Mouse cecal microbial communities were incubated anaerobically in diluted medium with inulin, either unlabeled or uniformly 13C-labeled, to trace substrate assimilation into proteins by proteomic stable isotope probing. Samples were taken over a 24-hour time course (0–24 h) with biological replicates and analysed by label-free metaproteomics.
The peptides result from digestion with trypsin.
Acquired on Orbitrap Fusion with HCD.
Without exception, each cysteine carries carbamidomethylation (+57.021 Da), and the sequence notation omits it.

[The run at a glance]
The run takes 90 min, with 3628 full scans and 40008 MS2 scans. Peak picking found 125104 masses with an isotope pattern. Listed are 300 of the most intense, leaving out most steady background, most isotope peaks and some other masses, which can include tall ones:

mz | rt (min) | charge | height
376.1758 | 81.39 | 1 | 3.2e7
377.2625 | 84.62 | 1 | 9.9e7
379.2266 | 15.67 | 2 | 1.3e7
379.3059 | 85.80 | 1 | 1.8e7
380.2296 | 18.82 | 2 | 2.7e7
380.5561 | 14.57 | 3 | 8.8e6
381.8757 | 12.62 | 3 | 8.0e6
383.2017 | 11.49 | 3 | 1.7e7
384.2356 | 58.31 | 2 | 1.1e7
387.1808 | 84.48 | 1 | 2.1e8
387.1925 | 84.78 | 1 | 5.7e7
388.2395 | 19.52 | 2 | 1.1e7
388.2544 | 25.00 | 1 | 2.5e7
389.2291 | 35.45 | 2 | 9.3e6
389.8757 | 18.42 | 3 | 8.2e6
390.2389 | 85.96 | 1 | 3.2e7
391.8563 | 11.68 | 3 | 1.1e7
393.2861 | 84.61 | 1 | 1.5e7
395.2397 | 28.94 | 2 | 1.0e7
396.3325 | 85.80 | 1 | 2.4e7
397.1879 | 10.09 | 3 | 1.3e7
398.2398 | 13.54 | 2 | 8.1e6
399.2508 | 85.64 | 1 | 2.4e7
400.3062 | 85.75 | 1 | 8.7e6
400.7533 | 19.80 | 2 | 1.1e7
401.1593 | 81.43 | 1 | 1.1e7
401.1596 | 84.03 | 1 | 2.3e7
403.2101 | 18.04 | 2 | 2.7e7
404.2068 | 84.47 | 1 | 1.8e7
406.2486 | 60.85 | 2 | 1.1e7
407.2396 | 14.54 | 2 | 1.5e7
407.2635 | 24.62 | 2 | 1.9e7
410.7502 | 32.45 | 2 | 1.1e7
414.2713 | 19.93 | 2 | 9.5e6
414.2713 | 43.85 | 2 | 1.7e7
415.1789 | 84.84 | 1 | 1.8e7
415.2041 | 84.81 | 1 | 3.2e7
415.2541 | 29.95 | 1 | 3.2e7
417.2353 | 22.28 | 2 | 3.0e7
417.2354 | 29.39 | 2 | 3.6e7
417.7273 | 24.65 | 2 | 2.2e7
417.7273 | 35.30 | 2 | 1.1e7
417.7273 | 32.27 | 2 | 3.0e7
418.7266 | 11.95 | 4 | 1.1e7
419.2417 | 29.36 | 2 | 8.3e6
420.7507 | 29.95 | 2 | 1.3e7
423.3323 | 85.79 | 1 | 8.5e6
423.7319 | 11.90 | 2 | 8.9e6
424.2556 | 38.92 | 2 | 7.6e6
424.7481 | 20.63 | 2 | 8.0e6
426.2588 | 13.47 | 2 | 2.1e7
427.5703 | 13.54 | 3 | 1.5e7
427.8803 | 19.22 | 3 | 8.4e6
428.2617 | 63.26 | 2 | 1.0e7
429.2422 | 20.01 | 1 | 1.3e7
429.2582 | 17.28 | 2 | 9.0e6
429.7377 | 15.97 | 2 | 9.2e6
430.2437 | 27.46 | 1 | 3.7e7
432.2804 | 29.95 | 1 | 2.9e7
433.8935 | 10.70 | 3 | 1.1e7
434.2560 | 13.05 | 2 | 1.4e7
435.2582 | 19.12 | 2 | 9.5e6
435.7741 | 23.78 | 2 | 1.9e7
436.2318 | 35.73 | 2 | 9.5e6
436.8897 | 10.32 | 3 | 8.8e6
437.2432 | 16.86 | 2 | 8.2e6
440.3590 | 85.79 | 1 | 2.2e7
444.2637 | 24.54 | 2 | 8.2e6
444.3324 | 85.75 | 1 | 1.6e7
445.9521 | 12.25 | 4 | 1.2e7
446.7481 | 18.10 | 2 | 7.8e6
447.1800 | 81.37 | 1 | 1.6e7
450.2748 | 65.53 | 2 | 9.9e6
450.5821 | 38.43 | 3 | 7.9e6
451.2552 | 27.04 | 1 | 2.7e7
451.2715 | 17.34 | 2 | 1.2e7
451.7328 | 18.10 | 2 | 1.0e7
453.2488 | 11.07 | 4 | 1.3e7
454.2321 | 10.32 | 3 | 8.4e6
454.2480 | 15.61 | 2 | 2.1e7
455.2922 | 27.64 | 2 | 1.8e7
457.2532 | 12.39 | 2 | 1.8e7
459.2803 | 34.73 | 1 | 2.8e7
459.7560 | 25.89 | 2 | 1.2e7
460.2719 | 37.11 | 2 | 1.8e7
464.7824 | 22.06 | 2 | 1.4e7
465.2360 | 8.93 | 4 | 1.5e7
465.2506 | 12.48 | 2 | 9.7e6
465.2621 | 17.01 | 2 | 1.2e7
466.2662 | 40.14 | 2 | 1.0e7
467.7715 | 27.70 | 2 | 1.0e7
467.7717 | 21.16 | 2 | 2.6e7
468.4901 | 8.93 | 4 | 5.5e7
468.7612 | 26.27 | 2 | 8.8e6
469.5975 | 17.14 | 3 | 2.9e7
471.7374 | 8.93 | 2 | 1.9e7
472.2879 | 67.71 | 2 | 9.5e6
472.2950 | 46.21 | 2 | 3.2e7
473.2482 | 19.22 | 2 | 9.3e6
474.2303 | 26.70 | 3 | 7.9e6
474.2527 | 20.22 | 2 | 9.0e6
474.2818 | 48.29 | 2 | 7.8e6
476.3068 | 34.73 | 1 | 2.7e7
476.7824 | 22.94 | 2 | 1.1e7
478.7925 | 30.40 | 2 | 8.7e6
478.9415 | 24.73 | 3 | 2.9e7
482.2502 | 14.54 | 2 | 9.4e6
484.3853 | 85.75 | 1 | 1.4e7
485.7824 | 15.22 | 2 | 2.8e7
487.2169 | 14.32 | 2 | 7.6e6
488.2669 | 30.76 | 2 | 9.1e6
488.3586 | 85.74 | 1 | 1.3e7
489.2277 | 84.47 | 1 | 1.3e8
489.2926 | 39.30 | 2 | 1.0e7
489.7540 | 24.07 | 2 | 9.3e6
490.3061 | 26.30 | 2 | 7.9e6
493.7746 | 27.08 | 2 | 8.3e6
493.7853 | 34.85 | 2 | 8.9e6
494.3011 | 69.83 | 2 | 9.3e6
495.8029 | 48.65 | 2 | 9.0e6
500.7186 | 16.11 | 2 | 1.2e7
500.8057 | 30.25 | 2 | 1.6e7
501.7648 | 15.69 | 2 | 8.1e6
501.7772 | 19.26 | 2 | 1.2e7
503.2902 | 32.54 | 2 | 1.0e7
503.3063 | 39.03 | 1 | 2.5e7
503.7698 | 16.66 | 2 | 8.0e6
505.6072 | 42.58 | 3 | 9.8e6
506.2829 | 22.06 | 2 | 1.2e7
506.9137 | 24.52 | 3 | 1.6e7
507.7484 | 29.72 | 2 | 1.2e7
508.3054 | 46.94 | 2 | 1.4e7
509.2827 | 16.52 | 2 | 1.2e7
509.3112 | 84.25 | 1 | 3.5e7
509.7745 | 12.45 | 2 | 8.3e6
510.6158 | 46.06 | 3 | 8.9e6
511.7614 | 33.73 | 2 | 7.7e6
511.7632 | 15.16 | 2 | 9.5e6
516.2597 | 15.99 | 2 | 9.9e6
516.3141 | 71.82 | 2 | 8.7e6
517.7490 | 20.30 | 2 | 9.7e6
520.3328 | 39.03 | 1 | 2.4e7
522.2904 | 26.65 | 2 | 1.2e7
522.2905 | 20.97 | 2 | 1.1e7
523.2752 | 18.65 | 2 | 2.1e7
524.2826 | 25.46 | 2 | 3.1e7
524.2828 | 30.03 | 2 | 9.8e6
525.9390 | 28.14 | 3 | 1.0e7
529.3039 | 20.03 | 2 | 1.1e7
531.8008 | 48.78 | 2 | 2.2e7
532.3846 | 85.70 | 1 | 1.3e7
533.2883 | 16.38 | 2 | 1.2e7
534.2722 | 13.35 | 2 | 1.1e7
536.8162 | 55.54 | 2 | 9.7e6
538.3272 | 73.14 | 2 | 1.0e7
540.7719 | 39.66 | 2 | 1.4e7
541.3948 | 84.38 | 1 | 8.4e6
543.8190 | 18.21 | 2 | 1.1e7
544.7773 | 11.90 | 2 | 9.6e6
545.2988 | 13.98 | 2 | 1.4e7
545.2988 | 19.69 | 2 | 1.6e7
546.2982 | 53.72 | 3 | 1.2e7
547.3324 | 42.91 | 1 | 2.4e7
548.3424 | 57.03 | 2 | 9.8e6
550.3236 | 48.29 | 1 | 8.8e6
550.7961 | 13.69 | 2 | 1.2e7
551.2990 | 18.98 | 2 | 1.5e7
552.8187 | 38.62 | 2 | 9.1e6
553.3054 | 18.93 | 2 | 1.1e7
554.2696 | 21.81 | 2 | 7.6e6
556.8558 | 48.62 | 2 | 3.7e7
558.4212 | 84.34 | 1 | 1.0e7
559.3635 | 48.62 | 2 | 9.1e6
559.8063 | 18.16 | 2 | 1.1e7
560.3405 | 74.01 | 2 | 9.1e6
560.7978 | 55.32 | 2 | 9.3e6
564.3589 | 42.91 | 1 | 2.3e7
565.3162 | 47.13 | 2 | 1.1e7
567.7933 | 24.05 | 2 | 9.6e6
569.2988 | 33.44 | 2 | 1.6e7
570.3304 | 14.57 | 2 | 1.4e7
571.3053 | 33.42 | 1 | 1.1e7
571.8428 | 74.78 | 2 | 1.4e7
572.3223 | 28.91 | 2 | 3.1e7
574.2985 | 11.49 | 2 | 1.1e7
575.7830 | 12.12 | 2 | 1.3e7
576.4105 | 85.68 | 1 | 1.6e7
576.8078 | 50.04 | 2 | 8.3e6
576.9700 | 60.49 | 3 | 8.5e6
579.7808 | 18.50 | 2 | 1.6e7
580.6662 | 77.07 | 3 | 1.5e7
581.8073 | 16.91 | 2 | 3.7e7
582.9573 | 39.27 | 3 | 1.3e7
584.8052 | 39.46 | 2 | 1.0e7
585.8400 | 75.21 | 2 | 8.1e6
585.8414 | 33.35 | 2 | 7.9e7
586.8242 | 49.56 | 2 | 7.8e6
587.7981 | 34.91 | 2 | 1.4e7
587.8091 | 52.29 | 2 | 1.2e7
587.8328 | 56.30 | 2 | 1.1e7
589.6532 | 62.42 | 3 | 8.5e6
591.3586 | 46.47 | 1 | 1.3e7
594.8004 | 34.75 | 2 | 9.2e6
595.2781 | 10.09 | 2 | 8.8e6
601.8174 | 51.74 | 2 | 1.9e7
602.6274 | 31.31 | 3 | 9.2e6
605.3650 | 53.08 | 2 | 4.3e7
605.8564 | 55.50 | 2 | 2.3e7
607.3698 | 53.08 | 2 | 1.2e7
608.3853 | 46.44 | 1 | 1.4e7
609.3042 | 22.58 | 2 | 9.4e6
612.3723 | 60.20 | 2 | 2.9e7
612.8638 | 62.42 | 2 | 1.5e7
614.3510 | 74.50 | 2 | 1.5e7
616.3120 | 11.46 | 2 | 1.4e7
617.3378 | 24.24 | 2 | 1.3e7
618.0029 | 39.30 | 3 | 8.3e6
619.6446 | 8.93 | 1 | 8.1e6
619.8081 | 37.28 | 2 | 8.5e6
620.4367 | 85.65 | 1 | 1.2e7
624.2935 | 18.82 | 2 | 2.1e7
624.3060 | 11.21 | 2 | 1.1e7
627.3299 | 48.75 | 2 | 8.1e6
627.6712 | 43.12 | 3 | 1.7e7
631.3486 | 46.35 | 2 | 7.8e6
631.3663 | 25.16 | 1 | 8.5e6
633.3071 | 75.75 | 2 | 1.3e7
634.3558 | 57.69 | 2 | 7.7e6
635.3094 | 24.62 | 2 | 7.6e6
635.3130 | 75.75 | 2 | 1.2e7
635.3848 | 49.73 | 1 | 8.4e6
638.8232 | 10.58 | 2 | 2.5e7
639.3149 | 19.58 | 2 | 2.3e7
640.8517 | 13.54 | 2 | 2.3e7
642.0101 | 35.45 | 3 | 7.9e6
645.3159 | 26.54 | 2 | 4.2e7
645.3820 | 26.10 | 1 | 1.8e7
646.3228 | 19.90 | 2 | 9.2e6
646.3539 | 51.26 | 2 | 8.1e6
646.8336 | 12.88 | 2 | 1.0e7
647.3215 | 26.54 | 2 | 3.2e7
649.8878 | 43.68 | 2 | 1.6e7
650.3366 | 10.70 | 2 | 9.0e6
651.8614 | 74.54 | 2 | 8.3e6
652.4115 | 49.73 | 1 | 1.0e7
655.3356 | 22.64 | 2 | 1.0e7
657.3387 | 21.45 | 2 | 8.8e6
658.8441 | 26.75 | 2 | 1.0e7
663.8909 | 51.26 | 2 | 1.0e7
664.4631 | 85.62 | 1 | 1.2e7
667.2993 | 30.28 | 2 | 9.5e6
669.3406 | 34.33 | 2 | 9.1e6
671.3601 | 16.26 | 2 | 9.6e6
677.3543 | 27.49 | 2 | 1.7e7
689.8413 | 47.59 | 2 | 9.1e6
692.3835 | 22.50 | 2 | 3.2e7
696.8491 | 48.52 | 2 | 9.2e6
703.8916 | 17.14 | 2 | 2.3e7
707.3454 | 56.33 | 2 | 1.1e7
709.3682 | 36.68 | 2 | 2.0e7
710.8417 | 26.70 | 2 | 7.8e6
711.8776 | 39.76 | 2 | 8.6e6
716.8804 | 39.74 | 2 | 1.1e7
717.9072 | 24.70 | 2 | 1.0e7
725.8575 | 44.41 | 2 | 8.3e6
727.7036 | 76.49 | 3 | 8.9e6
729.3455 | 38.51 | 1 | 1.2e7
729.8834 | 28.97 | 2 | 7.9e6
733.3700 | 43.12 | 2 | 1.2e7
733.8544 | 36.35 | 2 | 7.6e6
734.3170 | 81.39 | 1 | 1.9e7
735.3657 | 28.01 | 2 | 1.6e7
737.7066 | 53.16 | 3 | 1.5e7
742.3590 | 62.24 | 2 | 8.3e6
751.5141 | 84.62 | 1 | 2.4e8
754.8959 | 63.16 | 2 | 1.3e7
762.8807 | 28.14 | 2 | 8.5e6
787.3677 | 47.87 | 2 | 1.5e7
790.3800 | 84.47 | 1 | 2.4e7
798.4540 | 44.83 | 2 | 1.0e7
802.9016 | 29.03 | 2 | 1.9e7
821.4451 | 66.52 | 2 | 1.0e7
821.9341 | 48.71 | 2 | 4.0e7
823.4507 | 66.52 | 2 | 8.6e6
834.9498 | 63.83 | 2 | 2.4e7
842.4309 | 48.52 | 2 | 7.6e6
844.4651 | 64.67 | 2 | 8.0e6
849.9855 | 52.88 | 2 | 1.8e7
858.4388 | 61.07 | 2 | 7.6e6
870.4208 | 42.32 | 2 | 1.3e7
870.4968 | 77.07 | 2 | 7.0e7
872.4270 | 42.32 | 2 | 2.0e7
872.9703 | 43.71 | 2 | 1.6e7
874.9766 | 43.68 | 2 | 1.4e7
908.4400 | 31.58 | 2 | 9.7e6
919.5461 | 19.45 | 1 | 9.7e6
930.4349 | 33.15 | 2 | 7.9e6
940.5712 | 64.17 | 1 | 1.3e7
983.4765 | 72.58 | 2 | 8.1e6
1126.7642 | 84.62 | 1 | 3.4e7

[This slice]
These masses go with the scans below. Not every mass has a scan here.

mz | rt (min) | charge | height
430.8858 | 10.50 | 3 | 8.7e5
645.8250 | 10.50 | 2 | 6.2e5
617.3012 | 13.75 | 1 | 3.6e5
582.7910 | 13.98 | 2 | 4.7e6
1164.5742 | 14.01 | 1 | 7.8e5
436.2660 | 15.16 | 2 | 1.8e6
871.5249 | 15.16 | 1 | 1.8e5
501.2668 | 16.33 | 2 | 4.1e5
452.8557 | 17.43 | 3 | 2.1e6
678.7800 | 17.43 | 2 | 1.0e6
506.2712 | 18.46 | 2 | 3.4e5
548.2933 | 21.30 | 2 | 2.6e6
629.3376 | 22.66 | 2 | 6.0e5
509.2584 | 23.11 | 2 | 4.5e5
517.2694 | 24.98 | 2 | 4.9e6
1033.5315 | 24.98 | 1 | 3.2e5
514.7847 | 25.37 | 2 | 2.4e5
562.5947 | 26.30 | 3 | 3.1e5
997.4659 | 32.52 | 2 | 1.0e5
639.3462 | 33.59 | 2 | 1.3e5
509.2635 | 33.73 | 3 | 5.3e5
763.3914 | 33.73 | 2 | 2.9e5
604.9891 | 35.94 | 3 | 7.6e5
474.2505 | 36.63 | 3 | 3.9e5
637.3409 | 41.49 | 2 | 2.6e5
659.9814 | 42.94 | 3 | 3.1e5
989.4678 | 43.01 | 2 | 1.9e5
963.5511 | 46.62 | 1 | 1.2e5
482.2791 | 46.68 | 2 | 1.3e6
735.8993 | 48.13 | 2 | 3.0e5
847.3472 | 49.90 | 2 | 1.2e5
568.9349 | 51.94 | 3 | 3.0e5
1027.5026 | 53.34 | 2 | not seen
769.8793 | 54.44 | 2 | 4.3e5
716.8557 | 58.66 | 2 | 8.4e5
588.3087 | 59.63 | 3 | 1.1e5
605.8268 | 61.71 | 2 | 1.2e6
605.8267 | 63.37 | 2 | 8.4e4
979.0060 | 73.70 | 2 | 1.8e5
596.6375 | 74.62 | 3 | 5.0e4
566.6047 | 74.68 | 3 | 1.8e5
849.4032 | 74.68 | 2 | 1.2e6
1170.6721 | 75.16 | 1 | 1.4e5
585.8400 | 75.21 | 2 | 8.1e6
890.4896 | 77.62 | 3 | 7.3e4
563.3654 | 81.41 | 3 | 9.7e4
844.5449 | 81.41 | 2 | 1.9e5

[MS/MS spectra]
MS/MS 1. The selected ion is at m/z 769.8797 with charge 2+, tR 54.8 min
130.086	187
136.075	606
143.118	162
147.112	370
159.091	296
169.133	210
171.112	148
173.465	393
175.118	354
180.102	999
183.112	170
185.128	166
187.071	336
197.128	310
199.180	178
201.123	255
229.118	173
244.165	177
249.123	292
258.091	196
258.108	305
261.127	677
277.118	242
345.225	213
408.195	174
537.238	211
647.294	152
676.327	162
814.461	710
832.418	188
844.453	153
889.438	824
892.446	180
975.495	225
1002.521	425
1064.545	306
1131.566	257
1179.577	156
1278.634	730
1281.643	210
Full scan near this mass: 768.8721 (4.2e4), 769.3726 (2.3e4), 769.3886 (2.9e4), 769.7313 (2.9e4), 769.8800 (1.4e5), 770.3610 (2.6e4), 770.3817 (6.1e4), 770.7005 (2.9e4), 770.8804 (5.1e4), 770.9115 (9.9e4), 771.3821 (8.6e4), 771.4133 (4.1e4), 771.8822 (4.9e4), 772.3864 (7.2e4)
Potential peptides:
* IM(ox)FEIGGVSEDVAR - almost certain
Matched peaks:
175.118	y1
197.128	b2-CH4SO
261.127	b2
345.225	y3
408.195	b3
537.238	b4
676.327	y6
832.418	y8
889.438	y9
1002.521	y10
1131.566	y11
1278.634	y12

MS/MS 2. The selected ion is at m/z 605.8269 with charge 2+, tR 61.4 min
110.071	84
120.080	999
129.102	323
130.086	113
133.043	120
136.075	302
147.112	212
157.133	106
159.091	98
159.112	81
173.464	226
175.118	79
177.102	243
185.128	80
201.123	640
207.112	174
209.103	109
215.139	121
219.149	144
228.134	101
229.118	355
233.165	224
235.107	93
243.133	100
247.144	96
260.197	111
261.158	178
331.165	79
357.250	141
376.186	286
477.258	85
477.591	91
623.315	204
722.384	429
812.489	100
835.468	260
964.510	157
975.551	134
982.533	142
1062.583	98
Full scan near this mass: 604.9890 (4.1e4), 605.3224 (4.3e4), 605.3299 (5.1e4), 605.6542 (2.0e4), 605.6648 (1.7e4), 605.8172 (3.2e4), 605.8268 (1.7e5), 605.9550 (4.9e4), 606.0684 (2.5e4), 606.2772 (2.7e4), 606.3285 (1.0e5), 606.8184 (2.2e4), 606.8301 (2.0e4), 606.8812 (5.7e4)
Potential peptides:
* DLFIVTNFNK - almost certain
Matched peaks:
120.080	F immonium
129.102	y1-H2O
130.086	y1-NH3
147.112	y1
201.123	a2
229.118	b2
261.158	y2
376.186	b3
623.315	y5
722.384	y6
835.468	y7
982.533	y8

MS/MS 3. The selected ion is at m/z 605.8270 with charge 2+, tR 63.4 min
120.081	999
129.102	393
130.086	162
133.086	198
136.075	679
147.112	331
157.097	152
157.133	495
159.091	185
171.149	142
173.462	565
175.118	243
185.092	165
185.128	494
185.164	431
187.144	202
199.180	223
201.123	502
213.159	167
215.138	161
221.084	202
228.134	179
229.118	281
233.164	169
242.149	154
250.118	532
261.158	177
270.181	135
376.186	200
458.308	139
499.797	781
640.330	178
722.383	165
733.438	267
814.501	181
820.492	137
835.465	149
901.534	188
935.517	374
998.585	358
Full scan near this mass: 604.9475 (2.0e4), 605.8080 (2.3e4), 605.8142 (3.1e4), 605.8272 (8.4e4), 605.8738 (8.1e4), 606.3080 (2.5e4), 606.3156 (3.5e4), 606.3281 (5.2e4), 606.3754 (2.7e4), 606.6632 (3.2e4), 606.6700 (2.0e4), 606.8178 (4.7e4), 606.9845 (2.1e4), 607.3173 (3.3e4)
The same precursor as scan 2, but 2 min later. Recurring here: scan 2's b2, b3, y1, y2, y6 and y7.
Potential peptides:
* DLFIVTNFNK - almost certain
Matched peaks:
120.081	F immonium
129.102	y1-H2O
130.086	y1-NH3
147.112	y1
201.123	a2
229.118	b2
261.158	y2
376.186	b3
722.383	y6
835.465	y7

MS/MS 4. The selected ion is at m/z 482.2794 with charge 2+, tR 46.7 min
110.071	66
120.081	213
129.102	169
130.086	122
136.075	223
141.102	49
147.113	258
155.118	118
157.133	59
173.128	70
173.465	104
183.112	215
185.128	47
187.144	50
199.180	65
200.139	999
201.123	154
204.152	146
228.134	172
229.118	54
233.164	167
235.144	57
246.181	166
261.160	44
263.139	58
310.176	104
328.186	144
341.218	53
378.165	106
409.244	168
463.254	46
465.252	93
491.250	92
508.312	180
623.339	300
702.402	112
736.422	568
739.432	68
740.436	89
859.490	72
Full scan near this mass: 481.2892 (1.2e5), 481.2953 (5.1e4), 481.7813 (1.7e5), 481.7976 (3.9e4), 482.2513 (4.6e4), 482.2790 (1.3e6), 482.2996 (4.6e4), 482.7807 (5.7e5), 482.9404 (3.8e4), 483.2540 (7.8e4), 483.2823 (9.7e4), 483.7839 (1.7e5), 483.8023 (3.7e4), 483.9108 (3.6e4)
Potential peptides:
* NLLDVYVK - almost certain
Matched peaks:
129.102	y1-H2O
130.086	y1-NH3
136.075	Y immonium
147.113	y1
200.139	a2
201.123	int LD-CO
228.134	b2
229.118	int LD
235.144	int VY-CO
246.181	y2
263.139	int VY
328.186	int LDV
341.218	b3
378.165	int DVY
409.244	y3
491.250	int LDVY
508.312	y4
623.339	y5
736.422	y6

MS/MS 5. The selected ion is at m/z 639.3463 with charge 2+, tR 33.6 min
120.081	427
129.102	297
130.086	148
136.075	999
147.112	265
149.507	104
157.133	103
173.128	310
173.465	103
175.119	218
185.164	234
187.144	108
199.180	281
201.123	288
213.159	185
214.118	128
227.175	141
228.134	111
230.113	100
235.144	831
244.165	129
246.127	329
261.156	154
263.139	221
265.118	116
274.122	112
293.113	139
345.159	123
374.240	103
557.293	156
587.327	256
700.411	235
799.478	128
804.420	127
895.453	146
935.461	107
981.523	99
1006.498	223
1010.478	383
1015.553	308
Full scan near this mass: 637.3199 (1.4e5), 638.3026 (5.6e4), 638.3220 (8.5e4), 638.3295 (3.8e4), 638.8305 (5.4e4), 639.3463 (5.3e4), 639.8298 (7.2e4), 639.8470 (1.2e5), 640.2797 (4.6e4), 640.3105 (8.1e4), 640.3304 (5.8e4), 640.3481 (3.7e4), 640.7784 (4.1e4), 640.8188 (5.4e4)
Potential peptides:
* VYSEVIGNIQR - almost certain
Matched peaks:
136.075	Y immonium
175.119	y1
235.144	a2
263.139	b2
587.327	y5
700.411	y6
799.478	y7
1015.553	y9

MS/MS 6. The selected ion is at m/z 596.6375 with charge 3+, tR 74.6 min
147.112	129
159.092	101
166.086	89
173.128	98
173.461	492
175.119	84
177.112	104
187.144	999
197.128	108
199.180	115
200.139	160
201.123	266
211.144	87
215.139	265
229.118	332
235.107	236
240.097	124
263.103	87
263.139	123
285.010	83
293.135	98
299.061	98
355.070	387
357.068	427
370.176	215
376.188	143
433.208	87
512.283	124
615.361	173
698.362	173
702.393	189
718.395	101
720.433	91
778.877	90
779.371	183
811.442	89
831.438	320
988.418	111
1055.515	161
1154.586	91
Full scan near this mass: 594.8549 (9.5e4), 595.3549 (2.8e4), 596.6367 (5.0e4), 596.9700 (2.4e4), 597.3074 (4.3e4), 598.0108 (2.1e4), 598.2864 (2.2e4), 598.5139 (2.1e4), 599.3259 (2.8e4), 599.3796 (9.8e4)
Potential peptides:
* TIQQYVDEIWHLDK - almost certain
Matched peaks:
147.112	y1
159.092	W immonium
187.144	a2
197.128	b2-H2O
215.139	b2
512.283	y4
698.362	y5
778.877	y12-NH3++
811.442	y6
1055.515	y8
1154.586	y9

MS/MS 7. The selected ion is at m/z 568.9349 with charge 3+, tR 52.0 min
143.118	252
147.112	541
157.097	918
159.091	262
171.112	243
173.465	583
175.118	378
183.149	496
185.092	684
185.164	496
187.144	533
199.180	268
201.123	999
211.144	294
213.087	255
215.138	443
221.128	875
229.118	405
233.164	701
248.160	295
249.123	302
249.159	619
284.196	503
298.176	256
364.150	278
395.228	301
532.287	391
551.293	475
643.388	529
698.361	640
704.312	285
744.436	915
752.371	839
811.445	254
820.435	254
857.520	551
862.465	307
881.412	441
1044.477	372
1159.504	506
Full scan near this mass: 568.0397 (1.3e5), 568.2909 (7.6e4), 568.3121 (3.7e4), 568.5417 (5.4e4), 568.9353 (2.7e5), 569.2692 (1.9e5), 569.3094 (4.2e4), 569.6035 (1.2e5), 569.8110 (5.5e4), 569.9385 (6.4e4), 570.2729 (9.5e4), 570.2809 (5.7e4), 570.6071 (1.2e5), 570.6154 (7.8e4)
Potential peptides:
* SPLTFDYEGYHFTK - almost certain
Matched peaks:
147.112	y1
157.097	a2
185.092	b2
248.160	y2
298.176	b3
364.150	int TFD
395.228	y3
532.287	y4
704.312	y11++
752.371	y6
881.412	y7
1044.477	y8
1159.504	y9

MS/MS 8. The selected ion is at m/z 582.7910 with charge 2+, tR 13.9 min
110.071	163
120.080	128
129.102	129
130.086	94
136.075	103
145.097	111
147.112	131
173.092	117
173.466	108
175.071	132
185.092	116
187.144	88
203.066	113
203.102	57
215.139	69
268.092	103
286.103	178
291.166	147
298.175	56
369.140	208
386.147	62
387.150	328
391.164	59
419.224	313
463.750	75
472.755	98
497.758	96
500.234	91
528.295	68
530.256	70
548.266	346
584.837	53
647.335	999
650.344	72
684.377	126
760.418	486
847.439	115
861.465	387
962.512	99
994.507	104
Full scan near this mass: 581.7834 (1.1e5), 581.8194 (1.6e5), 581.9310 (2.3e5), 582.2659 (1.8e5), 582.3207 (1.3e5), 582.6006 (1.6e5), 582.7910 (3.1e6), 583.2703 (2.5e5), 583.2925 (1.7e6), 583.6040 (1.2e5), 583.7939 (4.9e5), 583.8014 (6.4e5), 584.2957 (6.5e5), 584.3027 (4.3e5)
Potential peptides:
* DSTTIVEGAGSK - almost certain
Matched peaks:
129.102	y1-H2O
130.086	y1-NH3
147.112	y1
175.071	a2
185.092	int TT-H2O
187.144	int TI-CO
203.066	b2
203.102	int TT
215.139	int TI
286.103	b3-H2O
291.166	y3
387.150	b4-H2O
419.224	y5
472.755	y10-H2O++
500.234	b5-H2O
530.256	y6-H2O
548.266	y6
647.335	y7
760.418	y8
861.465	y9
962.512	y10

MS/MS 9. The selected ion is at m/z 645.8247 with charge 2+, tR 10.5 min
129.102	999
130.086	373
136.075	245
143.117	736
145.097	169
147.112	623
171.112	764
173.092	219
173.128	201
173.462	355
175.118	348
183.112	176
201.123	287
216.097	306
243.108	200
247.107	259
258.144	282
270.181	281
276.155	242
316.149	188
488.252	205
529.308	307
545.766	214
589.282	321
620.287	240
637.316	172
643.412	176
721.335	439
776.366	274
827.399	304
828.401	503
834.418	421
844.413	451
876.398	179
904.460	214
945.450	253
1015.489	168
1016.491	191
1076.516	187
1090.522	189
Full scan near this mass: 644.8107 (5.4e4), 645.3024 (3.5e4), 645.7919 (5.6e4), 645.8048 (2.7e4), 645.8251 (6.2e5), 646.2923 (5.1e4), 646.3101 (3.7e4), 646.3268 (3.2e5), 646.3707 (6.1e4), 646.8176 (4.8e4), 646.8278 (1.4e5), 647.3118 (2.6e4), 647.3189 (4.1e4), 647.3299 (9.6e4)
Potential peptides:
* LSDAKEEEIEK - almost certain
Matched peaks:
129.102	y1-H2O
130.086	y1-NH3
147.112	y1
173.128	a2
183.112	b2-H2O
201.123	b2
258.144	b5++
276.155	y2
316.149	b3
488.252	y8++
545.766	y9++
589.282	y10++
637.316	prec-NH3++
776.366	y6
904.460	y7
1015.489	b9
1016.491	b9 isotope
1090.522	y9

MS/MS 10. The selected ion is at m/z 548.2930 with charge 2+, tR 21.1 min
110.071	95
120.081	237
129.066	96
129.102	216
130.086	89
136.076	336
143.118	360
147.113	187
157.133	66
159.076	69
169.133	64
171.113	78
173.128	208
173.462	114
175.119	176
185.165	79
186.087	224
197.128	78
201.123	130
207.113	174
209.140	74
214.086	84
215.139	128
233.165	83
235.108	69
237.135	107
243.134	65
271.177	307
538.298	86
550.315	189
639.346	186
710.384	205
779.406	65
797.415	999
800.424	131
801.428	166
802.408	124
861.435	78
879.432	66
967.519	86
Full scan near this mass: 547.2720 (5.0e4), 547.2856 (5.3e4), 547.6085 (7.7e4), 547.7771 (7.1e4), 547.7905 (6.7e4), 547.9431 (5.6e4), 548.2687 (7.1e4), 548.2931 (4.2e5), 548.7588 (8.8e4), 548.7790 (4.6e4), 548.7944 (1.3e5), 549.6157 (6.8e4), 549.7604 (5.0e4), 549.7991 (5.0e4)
Potential peptides:
* GAGISATYTVR - almost certain
Matched peaks:
129.066	b2
136.076	Y immonium
175.119	y1
186.087	b3
538.298	y4
639.346	y5
710.384	y6
779.406	y7-H2O
797.415	y7
967.519	y9

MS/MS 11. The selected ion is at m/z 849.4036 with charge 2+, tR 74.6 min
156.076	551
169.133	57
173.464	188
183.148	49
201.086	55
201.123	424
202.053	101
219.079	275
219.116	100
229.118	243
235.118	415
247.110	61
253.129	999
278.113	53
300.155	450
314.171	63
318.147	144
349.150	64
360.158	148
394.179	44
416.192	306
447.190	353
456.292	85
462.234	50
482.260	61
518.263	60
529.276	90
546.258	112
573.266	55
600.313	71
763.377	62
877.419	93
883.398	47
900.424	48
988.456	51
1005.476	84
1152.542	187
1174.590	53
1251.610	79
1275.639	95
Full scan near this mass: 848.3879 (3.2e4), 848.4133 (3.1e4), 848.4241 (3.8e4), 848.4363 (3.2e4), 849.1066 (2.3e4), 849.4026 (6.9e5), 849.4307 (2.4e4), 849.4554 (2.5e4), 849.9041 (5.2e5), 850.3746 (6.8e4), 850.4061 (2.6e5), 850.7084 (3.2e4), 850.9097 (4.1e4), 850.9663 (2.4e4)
Potential peptides:
* DIAM(ox)VFQNYALYPH - almost certain
Matched peaks:
156.076	y1
201.123	a2
219.079	int AM(ox)
219.116	int M(ox)V-CO
229.118	b2
235.118	y2-H2O
247.110	int M(ox)V
253.129	y2
278.113	int NY
300.155	b3
318.147	int AM(ox)V
349.150	int NYA
394.179	int M(ox)VF
416.192	y3
447.190	b4
462.234	int NYAL
482.260	b5-CH4SO
518.263	a5
529.276	y4
546.258	b5
600.313	y5
763.377	y6
877.419	y7
988.456	y8-NH3
1005.476	y8
1152.542	y9
1251.610	y10

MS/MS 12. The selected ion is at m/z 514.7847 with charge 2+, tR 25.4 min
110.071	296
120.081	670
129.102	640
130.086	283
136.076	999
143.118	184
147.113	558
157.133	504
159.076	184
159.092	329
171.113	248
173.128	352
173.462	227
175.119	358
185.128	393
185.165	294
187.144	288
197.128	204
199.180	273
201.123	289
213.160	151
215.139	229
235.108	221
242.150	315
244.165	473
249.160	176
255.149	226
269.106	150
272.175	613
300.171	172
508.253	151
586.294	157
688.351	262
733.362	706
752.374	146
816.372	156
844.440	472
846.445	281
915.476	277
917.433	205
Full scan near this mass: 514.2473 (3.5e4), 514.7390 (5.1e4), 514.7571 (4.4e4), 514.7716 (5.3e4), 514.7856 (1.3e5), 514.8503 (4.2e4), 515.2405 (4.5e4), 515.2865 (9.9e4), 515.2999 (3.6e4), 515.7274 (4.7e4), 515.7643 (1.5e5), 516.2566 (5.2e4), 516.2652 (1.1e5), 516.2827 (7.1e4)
Potential peptides:
* IAGVSPDEIK - almost certain
Matched peaks:
129.102	y1-H2O
130.086	y1-NH3
147.113	y1
157.133	a2
185.128	b2
242.150	b3
688.351	y6
844.440	y8
915.476	y9

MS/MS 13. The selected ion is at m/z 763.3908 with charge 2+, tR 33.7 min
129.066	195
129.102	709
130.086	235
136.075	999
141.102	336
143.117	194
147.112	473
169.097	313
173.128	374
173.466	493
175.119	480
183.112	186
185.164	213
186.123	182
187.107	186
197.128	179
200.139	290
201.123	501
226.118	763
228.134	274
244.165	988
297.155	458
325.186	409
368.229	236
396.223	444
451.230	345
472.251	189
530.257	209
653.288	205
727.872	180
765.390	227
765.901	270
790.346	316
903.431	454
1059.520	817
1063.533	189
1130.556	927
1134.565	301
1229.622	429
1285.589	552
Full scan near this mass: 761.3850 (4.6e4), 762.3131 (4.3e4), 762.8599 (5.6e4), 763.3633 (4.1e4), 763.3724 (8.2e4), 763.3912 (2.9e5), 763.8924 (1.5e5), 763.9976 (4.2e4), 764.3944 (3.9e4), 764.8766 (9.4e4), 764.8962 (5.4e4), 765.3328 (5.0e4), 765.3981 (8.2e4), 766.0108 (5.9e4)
Potential peptides:
* APQVAGVIHSDFER - almost certain
Matched peaks:
141.102	a2
169.097	b2
175.119	y1
228.134	int VAG
297.155	b3
325.186	int PQV
368.229	a4
396.223	b4
451.230	y3
472.251	b10-NH3++
653.288	y5
727.872	y13++
790.346	y6
903.431	y7
1059.520	y9
1130.556	y10
1229.622	y11

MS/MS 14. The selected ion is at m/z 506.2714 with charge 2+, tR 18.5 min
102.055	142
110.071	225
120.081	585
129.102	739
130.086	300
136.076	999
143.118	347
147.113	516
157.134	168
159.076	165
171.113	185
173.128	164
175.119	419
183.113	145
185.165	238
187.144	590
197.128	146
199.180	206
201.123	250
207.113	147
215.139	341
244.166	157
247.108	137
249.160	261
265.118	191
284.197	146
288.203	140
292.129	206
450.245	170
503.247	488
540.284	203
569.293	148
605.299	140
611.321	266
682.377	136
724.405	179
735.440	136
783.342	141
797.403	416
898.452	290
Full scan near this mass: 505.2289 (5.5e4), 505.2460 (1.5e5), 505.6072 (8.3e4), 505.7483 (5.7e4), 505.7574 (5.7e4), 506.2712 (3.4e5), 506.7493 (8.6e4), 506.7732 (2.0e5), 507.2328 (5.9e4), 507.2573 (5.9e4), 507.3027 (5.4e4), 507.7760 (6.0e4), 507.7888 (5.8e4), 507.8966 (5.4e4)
Potential peptides:
* ITDLYSTAK - almost certain
Matched peaks:
129.102	y1-H2O
130.086	y1-NH3
136.076	Y immonium
147.113	y1
187.144	a2
197.128	b2-H2O
201.123	y2-NH3
215.139	b2
569.293	y5
682.377	y6
797.403	y7
898.452	y8

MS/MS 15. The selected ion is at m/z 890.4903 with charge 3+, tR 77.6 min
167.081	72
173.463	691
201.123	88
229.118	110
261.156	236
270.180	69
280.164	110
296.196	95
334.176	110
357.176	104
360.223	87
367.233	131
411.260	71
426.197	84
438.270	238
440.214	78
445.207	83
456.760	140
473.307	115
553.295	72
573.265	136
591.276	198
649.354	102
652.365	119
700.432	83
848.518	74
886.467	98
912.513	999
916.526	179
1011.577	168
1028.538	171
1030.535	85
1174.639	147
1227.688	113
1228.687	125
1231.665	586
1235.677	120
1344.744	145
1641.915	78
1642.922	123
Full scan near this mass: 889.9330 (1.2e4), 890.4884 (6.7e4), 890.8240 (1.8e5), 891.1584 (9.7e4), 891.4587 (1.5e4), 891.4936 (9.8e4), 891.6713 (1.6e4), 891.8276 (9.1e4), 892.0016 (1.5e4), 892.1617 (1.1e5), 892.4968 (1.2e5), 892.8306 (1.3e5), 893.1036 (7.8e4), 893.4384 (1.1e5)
Potential peptides:
* VEQSFPVVAAPSILGYVPDQVLVGGK - almost certain
Matched peaks:
201.123	a2
229.118	b2
261.156	y3
270.180	int VVA
296.196	int PVV
334.176	int LGY
357.176	b3
360.223	y4
367.233	int PVVA
411.260	int PSIL
426.197	b4-H2O
438.270	int PVVAA
440.214	int VPDQ
456.760	y9++
473.307	y5
553.295	int PDQVL
573.265	b5-H2O
591.276	b5
652.365	int PDQVLV
700.432	y7
886.467	b8
912.513	y9
1011.577	y10
1028.538	b10
1174.639	y11
1231.665	y12
1344.744	y13
1641.915	y16
1642.922	y16 isotope

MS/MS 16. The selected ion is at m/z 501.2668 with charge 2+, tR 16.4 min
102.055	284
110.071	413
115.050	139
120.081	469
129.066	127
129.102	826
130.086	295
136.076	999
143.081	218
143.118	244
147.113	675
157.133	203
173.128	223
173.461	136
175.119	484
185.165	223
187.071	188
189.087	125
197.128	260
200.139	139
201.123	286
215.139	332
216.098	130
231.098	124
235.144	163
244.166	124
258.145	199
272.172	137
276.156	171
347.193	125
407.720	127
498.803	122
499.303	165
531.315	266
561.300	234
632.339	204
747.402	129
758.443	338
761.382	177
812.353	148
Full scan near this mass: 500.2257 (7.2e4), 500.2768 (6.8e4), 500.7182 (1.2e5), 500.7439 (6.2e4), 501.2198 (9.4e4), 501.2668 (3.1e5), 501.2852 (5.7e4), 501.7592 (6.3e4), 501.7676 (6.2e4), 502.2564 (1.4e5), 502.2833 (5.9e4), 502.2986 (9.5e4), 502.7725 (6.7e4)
Potential peptides:
* GGEGGIALAEK - almost certain
Matched peaks:
102.055	E immonium
115.050	b2
129.102	y1-H2O
130.086	y1-NH3
147.113	y1
216.098	a3
258.145	y2-H2O
276.156	y2
347.193	y3
531.315	y5
758.443	y8

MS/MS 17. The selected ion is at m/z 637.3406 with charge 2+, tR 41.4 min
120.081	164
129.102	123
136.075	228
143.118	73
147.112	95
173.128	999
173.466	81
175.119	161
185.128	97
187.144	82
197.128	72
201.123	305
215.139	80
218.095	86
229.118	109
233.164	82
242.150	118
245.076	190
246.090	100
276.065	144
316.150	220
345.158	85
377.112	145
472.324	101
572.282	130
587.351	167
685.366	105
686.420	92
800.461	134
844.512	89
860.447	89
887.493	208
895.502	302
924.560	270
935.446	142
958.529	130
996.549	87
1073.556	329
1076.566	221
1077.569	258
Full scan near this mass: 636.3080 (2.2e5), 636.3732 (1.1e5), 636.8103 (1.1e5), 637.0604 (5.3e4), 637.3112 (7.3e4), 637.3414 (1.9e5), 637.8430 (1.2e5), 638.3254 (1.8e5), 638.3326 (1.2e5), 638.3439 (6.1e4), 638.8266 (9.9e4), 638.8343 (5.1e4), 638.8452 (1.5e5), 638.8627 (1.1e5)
Potential peptides:
* SIDASNVDLAIR - almost certain
Matched peaks:
173.128	a2
175.119	y1
185.128	int LA
201.123	b2
229.118	int ID
316.150	b3
472.324	y4
587.351	y5
686.420	y6
800.461	y7
887.493	y8
958.529	y9
1073.556	y10
Looks chimeric with: CDTPLIYYAR (2+), giving b2 276.065, b3 377.112, y4 572.282, y5 685.366, y7 895.502, y8 996.549

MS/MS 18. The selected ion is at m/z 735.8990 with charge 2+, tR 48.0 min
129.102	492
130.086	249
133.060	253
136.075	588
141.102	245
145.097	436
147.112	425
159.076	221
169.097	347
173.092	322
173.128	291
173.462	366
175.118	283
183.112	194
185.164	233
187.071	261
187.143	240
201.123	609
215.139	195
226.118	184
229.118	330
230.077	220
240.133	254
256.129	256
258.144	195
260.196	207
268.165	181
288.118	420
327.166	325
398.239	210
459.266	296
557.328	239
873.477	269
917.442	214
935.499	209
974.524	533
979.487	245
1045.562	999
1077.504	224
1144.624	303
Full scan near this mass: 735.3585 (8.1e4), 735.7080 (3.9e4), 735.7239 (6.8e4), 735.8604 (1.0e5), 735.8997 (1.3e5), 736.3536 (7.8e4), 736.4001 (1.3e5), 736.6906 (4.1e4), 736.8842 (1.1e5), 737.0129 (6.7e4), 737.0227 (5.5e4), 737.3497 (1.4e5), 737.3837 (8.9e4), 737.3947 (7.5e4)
Potential peptides:
* TGPAVATSLVDLGNR - almost certain
Matched peaks:
159.076	b2
175.118	y1
226.118	int GPA
256.129	b3
268.165	int PAV
327.166	b4
459.266	y4
873.477	y8
974.524	y9
1045.562	y10
1144.624	y11

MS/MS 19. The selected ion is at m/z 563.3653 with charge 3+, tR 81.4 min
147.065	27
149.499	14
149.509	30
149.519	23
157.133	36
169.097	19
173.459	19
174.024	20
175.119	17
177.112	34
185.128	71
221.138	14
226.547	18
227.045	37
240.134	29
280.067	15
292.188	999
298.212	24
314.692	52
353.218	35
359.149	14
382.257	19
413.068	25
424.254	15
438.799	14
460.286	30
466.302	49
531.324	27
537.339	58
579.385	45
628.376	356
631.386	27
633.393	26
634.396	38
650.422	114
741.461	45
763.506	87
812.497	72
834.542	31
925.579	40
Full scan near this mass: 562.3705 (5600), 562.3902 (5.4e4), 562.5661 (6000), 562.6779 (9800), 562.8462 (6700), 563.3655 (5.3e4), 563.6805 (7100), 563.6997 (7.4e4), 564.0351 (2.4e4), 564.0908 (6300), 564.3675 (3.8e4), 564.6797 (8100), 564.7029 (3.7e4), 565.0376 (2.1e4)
Potential peptides:
* IAIPAALLLAIPASVVR - almost certain
Matched peaks:
157.133	a2
169.097	int PA
175.119	y1
185.128	b2
240.134	int PAA
298.212	b3
314.692	y6++
353.218	int AIPA
460.286	y4
466.302	b5
531.324	y5
537.339	b6
579.385	int PAALLL
628.376	y6
650.422	b7
741.461	y7
763.506	b8
812.497	y8
925.579	y9

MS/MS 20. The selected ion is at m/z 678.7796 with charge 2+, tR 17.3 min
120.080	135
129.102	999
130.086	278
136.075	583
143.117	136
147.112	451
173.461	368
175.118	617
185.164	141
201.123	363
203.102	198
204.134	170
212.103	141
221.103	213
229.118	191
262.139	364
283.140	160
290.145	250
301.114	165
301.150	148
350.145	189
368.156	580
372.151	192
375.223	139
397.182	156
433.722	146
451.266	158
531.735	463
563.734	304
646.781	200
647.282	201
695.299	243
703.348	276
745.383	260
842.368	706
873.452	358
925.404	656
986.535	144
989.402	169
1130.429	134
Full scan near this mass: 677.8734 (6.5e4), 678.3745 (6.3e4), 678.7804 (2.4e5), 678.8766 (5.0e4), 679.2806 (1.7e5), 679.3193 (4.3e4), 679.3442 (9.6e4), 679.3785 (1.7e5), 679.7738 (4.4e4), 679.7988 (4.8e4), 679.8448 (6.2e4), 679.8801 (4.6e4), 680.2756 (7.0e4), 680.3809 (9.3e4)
Potential peptides:
* TEHM(ox)FFEEDR - almost certain
Matched peaks:
120.080	F immonium
175.118	y1
203.102	a2
290.145	y2
350.145	b3-H2O
368.156	b3
531.735	y8-CH4SO++
563.734	y8++
646.781	prec-CH4SO++
647.282	prec-CH4SO++ isotope
695.299	y5
842.368	y6
925.404	y7-CH4SO
989.402	y7
Looks chimeric with: DGQAIGIGAGQQSR (2+), giving b3 301.114, b4 372.151, y7 703.348, y9 873.452, y10 986.535

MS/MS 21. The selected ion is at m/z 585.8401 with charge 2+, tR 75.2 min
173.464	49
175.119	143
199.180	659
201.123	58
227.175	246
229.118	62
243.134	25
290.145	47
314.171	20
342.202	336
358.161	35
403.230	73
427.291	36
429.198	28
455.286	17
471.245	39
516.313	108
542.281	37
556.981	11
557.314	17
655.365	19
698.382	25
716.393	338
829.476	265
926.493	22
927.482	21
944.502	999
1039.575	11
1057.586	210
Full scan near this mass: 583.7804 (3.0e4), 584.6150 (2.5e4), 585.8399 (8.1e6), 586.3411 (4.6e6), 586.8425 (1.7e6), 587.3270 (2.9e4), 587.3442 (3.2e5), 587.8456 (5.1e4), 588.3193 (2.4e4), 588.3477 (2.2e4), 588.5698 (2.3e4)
Potential peptides:
* ILDLEALLDR - almost certain
Matched peaks:
175.119	y1
199.180	a2
201.123	int LD-CO
227.175	b2
229.118	int LD
243.134	int LE
290.145	y2
314.171	int LEA
342.202	b3
358.161	int DLE
403.230	y3
427.291	a4
429.198	int DLEA
455.286	b4
471.245	int LDLE
516.313	y4
655.365	b6
698.382	y6-H2O
716.393	y6
829.476	y7
926.493	y8-H2O
927.482	y8-NH3
944.502	y8
1039.575	y9-H2O
1057.586	y9

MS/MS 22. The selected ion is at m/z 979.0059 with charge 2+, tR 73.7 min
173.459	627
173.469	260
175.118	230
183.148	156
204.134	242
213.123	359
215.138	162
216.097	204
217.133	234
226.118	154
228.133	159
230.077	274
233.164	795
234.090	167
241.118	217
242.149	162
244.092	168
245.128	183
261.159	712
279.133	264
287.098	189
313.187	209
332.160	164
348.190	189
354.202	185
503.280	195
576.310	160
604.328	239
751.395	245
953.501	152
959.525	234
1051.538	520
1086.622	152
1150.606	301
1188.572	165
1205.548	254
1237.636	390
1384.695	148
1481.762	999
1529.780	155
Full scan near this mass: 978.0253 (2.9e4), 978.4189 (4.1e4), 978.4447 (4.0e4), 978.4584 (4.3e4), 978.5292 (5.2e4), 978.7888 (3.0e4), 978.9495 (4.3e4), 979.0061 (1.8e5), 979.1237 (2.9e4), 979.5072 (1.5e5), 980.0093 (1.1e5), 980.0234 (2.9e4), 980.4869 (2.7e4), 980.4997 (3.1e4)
Potential peptides:
* FLSQPFSVATQFTGLEGK - almost certain
Matched peaks:
204.134	y2
216.097	int SQ
217.133	int PF-CO
226.118	int QP
233.164	a2
245.128	int PF
261.159	b2
332.160	int PFS
348.190	b3
503.280	y5
604.328	y6
751.395	y7
1051.538	y10
1150.606	y11
1237.636	y12
1384.695	y13
1481.762	y14

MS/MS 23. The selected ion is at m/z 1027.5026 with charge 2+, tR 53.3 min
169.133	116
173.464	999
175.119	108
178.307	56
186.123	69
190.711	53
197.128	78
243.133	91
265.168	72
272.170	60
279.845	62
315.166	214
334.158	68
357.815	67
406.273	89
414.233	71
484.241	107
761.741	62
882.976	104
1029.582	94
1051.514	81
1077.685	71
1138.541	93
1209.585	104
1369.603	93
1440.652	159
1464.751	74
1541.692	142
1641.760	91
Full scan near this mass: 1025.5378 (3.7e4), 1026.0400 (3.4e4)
Potential peptides:
* SINVVTACASGTNSIGEAFR - highly likely
Matched peaks:
175.119	y1
315.166	b3
414.233	b4
1051.514	y10
1138.541	y11
1209.585	y12
1369.603	y13
1440.652	y14
1541.692	y15

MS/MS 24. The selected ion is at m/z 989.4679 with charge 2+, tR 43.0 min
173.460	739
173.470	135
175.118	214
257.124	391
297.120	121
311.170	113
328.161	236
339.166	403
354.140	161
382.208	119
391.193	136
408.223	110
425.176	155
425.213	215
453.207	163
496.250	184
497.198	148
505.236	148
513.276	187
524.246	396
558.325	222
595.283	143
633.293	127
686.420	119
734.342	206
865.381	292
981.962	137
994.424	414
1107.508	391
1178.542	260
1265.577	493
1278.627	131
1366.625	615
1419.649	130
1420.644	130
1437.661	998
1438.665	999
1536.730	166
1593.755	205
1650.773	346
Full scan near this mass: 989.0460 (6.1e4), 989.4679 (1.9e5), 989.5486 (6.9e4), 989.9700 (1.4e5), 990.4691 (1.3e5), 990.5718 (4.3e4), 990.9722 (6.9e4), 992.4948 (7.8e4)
Potential peptides:
* AANAGGVATSALEMTQNSER - almost certain
Matched peaks:
175.118	y1
257.124	b3
328.161	b4
391.193	y3
425.176	b6-NH3
505.236	y4
524.246	b7-NH3
595.283	b8-NH3
633.293	y5
734.342	y6
865.381	y7
994.424	y8
1107.508	y9
1178.542	y10
1265.577	y11
1366.625	y12
1419.649	y13-H2O
1420.644	y13-NH3
1437.661	y13
1438.665	y13 isotope
1536.730	y14
1593.755	y15
1650.773	y16

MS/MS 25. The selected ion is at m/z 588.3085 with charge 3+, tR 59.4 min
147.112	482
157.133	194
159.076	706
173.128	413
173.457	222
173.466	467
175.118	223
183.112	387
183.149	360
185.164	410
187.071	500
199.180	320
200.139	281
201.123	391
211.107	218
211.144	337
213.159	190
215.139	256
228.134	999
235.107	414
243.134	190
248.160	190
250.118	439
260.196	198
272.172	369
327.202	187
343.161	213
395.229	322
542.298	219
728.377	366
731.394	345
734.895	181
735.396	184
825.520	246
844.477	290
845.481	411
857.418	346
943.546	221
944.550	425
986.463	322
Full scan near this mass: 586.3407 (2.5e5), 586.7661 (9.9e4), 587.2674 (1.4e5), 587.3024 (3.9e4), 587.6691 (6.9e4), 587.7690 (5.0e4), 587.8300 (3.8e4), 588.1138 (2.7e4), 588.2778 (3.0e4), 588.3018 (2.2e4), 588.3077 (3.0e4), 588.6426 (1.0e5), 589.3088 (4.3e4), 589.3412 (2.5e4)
Potential peptides:
* NYQAIVTHFGDLGSLK - about even
Matched peaks:
147.112	y1
250.118	a2
260.196	y2
734.895	y14-NH3++
735.396	y14-NH3++ isotope

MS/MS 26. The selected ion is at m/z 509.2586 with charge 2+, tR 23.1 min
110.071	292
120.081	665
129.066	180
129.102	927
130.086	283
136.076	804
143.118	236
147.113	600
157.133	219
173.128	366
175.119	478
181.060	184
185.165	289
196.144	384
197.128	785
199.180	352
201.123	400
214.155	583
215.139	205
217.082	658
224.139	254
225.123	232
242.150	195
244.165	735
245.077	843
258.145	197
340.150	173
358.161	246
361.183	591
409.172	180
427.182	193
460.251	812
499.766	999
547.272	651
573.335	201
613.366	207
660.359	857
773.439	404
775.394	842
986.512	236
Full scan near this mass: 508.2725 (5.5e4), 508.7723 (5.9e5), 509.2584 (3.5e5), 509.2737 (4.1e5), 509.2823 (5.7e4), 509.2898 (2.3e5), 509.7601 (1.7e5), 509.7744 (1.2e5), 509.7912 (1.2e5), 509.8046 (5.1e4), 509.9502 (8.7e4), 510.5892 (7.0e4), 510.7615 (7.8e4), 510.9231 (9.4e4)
Potential peptides:
* DELIAEAEK - highly likely
Matched peaks:
129.102	y1-H2O
130.086	y1-NH3
147.113	y1
217.082	a2
245.077	b2
258.145	y2-H2O
340.150	b3-H2O
358.161	b3
547.272	y5
660.359	y6
773.439	y7

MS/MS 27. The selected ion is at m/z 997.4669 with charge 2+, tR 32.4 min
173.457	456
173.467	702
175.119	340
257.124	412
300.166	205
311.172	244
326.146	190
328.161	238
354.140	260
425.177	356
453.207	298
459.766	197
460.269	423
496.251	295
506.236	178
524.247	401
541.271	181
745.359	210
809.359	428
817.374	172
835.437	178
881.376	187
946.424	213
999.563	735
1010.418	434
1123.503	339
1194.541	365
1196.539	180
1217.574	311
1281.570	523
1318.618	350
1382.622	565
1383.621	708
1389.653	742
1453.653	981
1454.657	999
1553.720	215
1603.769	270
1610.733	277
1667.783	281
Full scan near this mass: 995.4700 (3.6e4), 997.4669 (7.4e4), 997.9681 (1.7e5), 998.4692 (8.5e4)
Against scan 24, the neutral mass is about 16.00 Da heavier. Recurring here: scan 24's b3, b4 and y1. Moved by the same mass: that scan's y7 to 881.376, y8 to 1010.418, y9 to 1123.503, y10 to 1194.541, y11 to 1281.570.
Potential peptides:
* AANAGGVATSALEM(ox)TQNSER - almost certain
Matched peaks:
175.119	y1
257.124	b3
300.166	a4
328.161	b4
425.177	b6-NH3
524.247	b7-NH3
541.271	b7
817.374	y7-CH4SO
881.376	y7
946.424	y8-CH4SO
1010.418	y8
1123.503	y9
1194.541	y10
1217.574	y11-CH4SO
1281.570	y11
1318.618	y12-CH4SO
1382.622	y12
1383.621	y12 isotope
1389.653	y13-CH4SO
1453.653	y13
1454.657	y13 isotope

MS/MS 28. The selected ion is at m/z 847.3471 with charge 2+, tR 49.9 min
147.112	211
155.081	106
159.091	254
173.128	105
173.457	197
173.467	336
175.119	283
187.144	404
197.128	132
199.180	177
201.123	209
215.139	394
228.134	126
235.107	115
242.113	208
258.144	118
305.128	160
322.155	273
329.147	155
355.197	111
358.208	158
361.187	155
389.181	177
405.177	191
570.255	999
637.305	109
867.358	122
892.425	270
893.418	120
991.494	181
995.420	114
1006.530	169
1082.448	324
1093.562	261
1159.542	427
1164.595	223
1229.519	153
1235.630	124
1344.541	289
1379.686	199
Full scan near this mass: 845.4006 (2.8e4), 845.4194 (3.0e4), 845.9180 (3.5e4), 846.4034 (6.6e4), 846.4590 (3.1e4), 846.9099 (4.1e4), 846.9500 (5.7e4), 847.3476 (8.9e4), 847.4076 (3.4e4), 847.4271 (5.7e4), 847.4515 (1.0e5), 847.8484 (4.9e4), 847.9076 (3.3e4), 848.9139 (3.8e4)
Potential peptides:
* WYDFSQDDSNNFR - almost certain
Matched peaks:
159.091	W immonium
175.119	y1
322.155	a2
637.305	y5
867.358	y7
995.420	y8
1082.448	y9
1229.519	y10
1344.541	y11

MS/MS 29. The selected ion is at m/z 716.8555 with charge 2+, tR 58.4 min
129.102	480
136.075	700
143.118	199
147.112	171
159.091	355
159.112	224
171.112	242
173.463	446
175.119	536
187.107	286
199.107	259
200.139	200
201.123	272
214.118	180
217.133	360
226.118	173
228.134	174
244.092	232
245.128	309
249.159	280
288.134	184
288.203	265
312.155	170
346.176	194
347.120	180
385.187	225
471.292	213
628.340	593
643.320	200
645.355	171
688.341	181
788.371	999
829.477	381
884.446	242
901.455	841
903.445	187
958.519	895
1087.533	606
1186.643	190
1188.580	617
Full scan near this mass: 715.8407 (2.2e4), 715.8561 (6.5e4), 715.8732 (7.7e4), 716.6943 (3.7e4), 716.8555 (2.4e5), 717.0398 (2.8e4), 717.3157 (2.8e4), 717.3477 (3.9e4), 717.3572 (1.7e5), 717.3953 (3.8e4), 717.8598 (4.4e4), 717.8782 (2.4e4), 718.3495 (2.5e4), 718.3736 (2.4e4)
Potential peptides:
* FPTWLCPEQVR - almost certain
Matched peaks:
159.091	W immonium
171.112	int PT-CO
175.119	y1
199.107	int PT
200.139	int QV-CO
217.133	a2
228.134	int QV
245.128	b2
288.134	int TW
346.176	b3
385.187	int PTW
628.340	y5
643.320	y10++
788.371	y6
901.455	y7
1087.533	y8
1188.580	y9

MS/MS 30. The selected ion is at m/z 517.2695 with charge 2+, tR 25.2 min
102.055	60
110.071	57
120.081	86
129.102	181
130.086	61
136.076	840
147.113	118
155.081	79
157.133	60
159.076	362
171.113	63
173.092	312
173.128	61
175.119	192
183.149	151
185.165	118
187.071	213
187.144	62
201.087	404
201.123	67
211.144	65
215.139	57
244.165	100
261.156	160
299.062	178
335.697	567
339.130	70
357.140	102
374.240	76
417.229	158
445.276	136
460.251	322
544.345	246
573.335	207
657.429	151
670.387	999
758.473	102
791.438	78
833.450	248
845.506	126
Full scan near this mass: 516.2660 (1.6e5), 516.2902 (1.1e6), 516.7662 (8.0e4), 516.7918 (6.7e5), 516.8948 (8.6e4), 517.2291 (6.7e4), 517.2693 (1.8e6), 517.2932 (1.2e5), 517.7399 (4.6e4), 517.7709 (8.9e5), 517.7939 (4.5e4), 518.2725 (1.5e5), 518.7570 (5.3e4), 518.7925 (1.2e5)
Potential peptides:
* AEYPLAVDR - almost certain
Matched peaks:
102.055	E immonium
136.076	Y immonium
171.113	int AV
173.092	a2
175.119	y1
183.149	int PL-CO
201.087	b2
211.144	int PL
335.697	y6++
417.229	y7++
460.251	y4
573.335	y5
670.387	y6
833.450	y7

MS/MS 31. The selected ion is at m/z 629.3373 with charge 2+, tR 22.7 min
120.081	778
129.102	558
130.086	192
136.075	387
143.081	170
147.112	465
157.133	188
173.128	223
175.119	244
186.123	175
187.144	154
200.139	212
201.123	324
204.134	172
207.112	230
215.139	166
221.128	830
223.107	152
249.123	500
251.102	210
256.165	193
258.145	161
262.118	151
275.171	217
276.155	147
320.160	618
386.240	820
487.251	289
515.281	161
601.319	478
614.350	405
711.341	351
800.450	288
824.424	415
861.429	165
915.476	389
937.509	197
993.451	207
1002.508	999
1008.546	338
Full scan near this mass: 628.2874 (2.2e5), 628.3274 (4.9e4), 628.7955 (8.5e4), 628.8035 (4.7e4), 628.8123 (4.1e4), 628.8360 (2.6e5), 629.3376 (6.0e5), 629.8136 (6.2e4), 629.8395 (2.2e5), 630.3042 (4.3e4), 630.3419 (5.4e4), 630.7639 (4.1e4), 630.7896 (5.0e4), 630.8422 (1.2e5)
Potential peptides:
* AAISDSVVEPAAK - almost certain
Matched peaks:
129.102	y1-H2O
130.086	y1-NH3
143.081	b2
147.112	y1
200.139	y2-H2O
201.123	y2-NH3
256.165	b3
386.240	y4
515.281	y5
614.350	y6
800.450	y8
915.476	y9
1002.508	y10
Looks chimeric with: TFAIISHPDAGK (2+), giving y2 204.134, b2 249.123, y3 275.171, b3 320.160, y5 487.251, y7 711.341, y8 824.424, y9 937.509, y10 1008.546

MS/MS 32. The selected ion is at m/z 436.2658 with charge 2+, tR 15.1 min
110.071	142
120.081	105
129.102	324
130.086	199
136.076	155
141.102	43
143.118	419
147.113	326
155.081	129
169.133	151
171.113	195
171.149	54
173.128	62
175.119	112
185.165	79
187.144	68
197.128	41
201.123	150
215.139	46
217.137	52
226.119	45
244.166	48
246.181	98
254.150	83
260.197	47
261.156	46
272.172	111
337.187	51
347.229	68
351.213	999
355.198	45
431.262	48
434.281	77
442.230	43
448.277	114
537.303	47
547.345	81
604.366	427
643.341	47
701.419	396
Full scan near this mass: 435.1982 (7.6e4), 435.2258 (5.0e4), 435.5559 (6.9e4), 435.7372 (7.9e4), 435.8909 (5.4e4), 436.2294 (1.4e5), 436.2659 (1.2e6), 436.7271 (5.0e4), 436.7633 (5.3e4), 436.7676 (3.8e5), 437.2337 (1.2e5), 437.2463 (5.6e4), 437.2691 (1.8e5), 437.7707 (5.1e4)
Potential peptides:
* VAPGVTSLK - almost certain
Matched peaks:
129.102	y1-H2O
130.086	y1-NH3
143.118	a2
147.113	y1
155.081	int PG
171.113	b2
173.128	int VT-CO
201.123	int VT
226.119	int APG
254.150	int PGV
260.197	y2
347.229	y3
351.213	y7++
355.198	int PGVT
442.230	int PGVTS
448.277	y4
547.345	y5
604.366	y6
701.419	y7

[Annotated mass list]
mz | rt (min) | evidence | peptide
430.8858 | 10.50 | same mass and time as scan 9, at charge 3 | LSDAKEEEIEK
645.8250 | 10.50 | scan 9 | LSDAKEEEIEK
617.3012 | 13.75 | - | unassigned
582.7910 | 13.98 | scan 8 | DSTTIVEGAGSK
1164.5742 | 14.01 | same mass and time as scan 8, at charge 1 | DSTTIVEGAGSK
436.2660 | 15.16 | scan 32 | VAPGVTSLK
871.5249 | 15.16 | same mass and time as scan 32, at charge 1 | VAPGVTSLK
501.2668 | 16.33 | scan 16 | GGEGGIALAEK
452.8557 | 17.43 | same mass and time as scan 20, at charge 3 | TEHM(ox)FFEEDR
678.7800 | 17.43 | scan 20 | TEHM(ox)FFEEDR
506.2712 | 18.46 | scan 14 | ITDLYSTAK
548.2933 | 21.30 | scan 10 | GAGISATYTVR
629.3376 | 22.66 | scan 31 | AAISDSVVEPAAK
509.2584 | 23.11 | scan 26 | DELIAEAEK
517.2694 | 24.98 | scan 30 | AEYPLAVDR
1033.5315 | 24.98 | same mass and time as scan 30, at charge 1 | AEYPLAVDR
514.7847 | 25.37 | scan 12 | IAGVSPDEIK
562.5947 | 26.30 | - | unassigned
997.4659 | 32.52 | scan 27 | AANAGGVATSALEM(ox)TQNSER
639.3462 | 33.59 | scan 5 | VYSEVIGNIQR
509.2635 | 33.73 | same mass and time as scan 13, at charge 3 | APQVAGVIHSDFER
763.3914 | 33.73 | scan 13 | APQVAGVIHSDFER
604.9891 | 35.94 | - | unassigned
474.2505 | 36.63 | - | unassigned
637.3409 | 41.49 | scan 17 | SIDASNVDLAIR
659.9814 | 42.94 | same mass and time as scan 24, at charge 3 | AANAGGVATSALEMTQNSER
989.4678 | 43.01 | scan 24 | AANAGGVATSALEMTQNSER
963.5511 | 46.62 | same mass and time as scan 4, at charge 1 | NLLDVYVK
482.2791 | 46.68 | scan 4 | NLLDVYVK
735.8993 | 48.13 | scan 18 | TGPAVATSLVDLGNR
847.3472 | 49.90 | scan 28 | WYDFSQDDSNNFR
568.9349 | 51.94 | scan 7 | SPLTFDYEGYHFTK
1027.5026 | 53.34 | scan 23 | SINVVTACASGTNSIGEAFR
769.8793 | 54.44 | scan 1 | IM(ox)FEIGGVSEDVAR
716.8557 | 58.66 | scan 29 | FPTWLCPEQVR
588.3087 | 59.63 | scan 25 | NYQAIVTHFGDLGSLK (uncertain)
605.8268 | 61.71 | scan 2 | DLFIVTNFNK
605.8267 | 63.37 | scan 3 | DLFIVTNFNK
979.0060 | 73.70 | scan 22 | FLSQPFSVATQFTGLEGK
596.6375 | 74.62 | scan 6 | TIQQYVDEIWHLDK
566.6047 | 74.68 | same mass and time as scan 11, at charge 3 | DIAM(ox)VFQNYALYPH
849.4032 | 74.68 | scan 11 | DIAM(ox)VFQNYALYPH
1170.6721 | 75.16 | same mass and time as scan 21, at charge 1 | ILDLEALLDR
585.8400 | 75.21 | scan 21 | ILDLEALLDR
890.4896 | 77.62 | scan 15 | VEQSFPVVAAPSILGYVPDQVLVGGK
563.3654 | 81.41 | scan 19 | IAIPAALLLAIPASVVR
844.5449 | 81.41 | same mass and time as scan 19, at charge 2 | IAIPAALLLAIPASVVR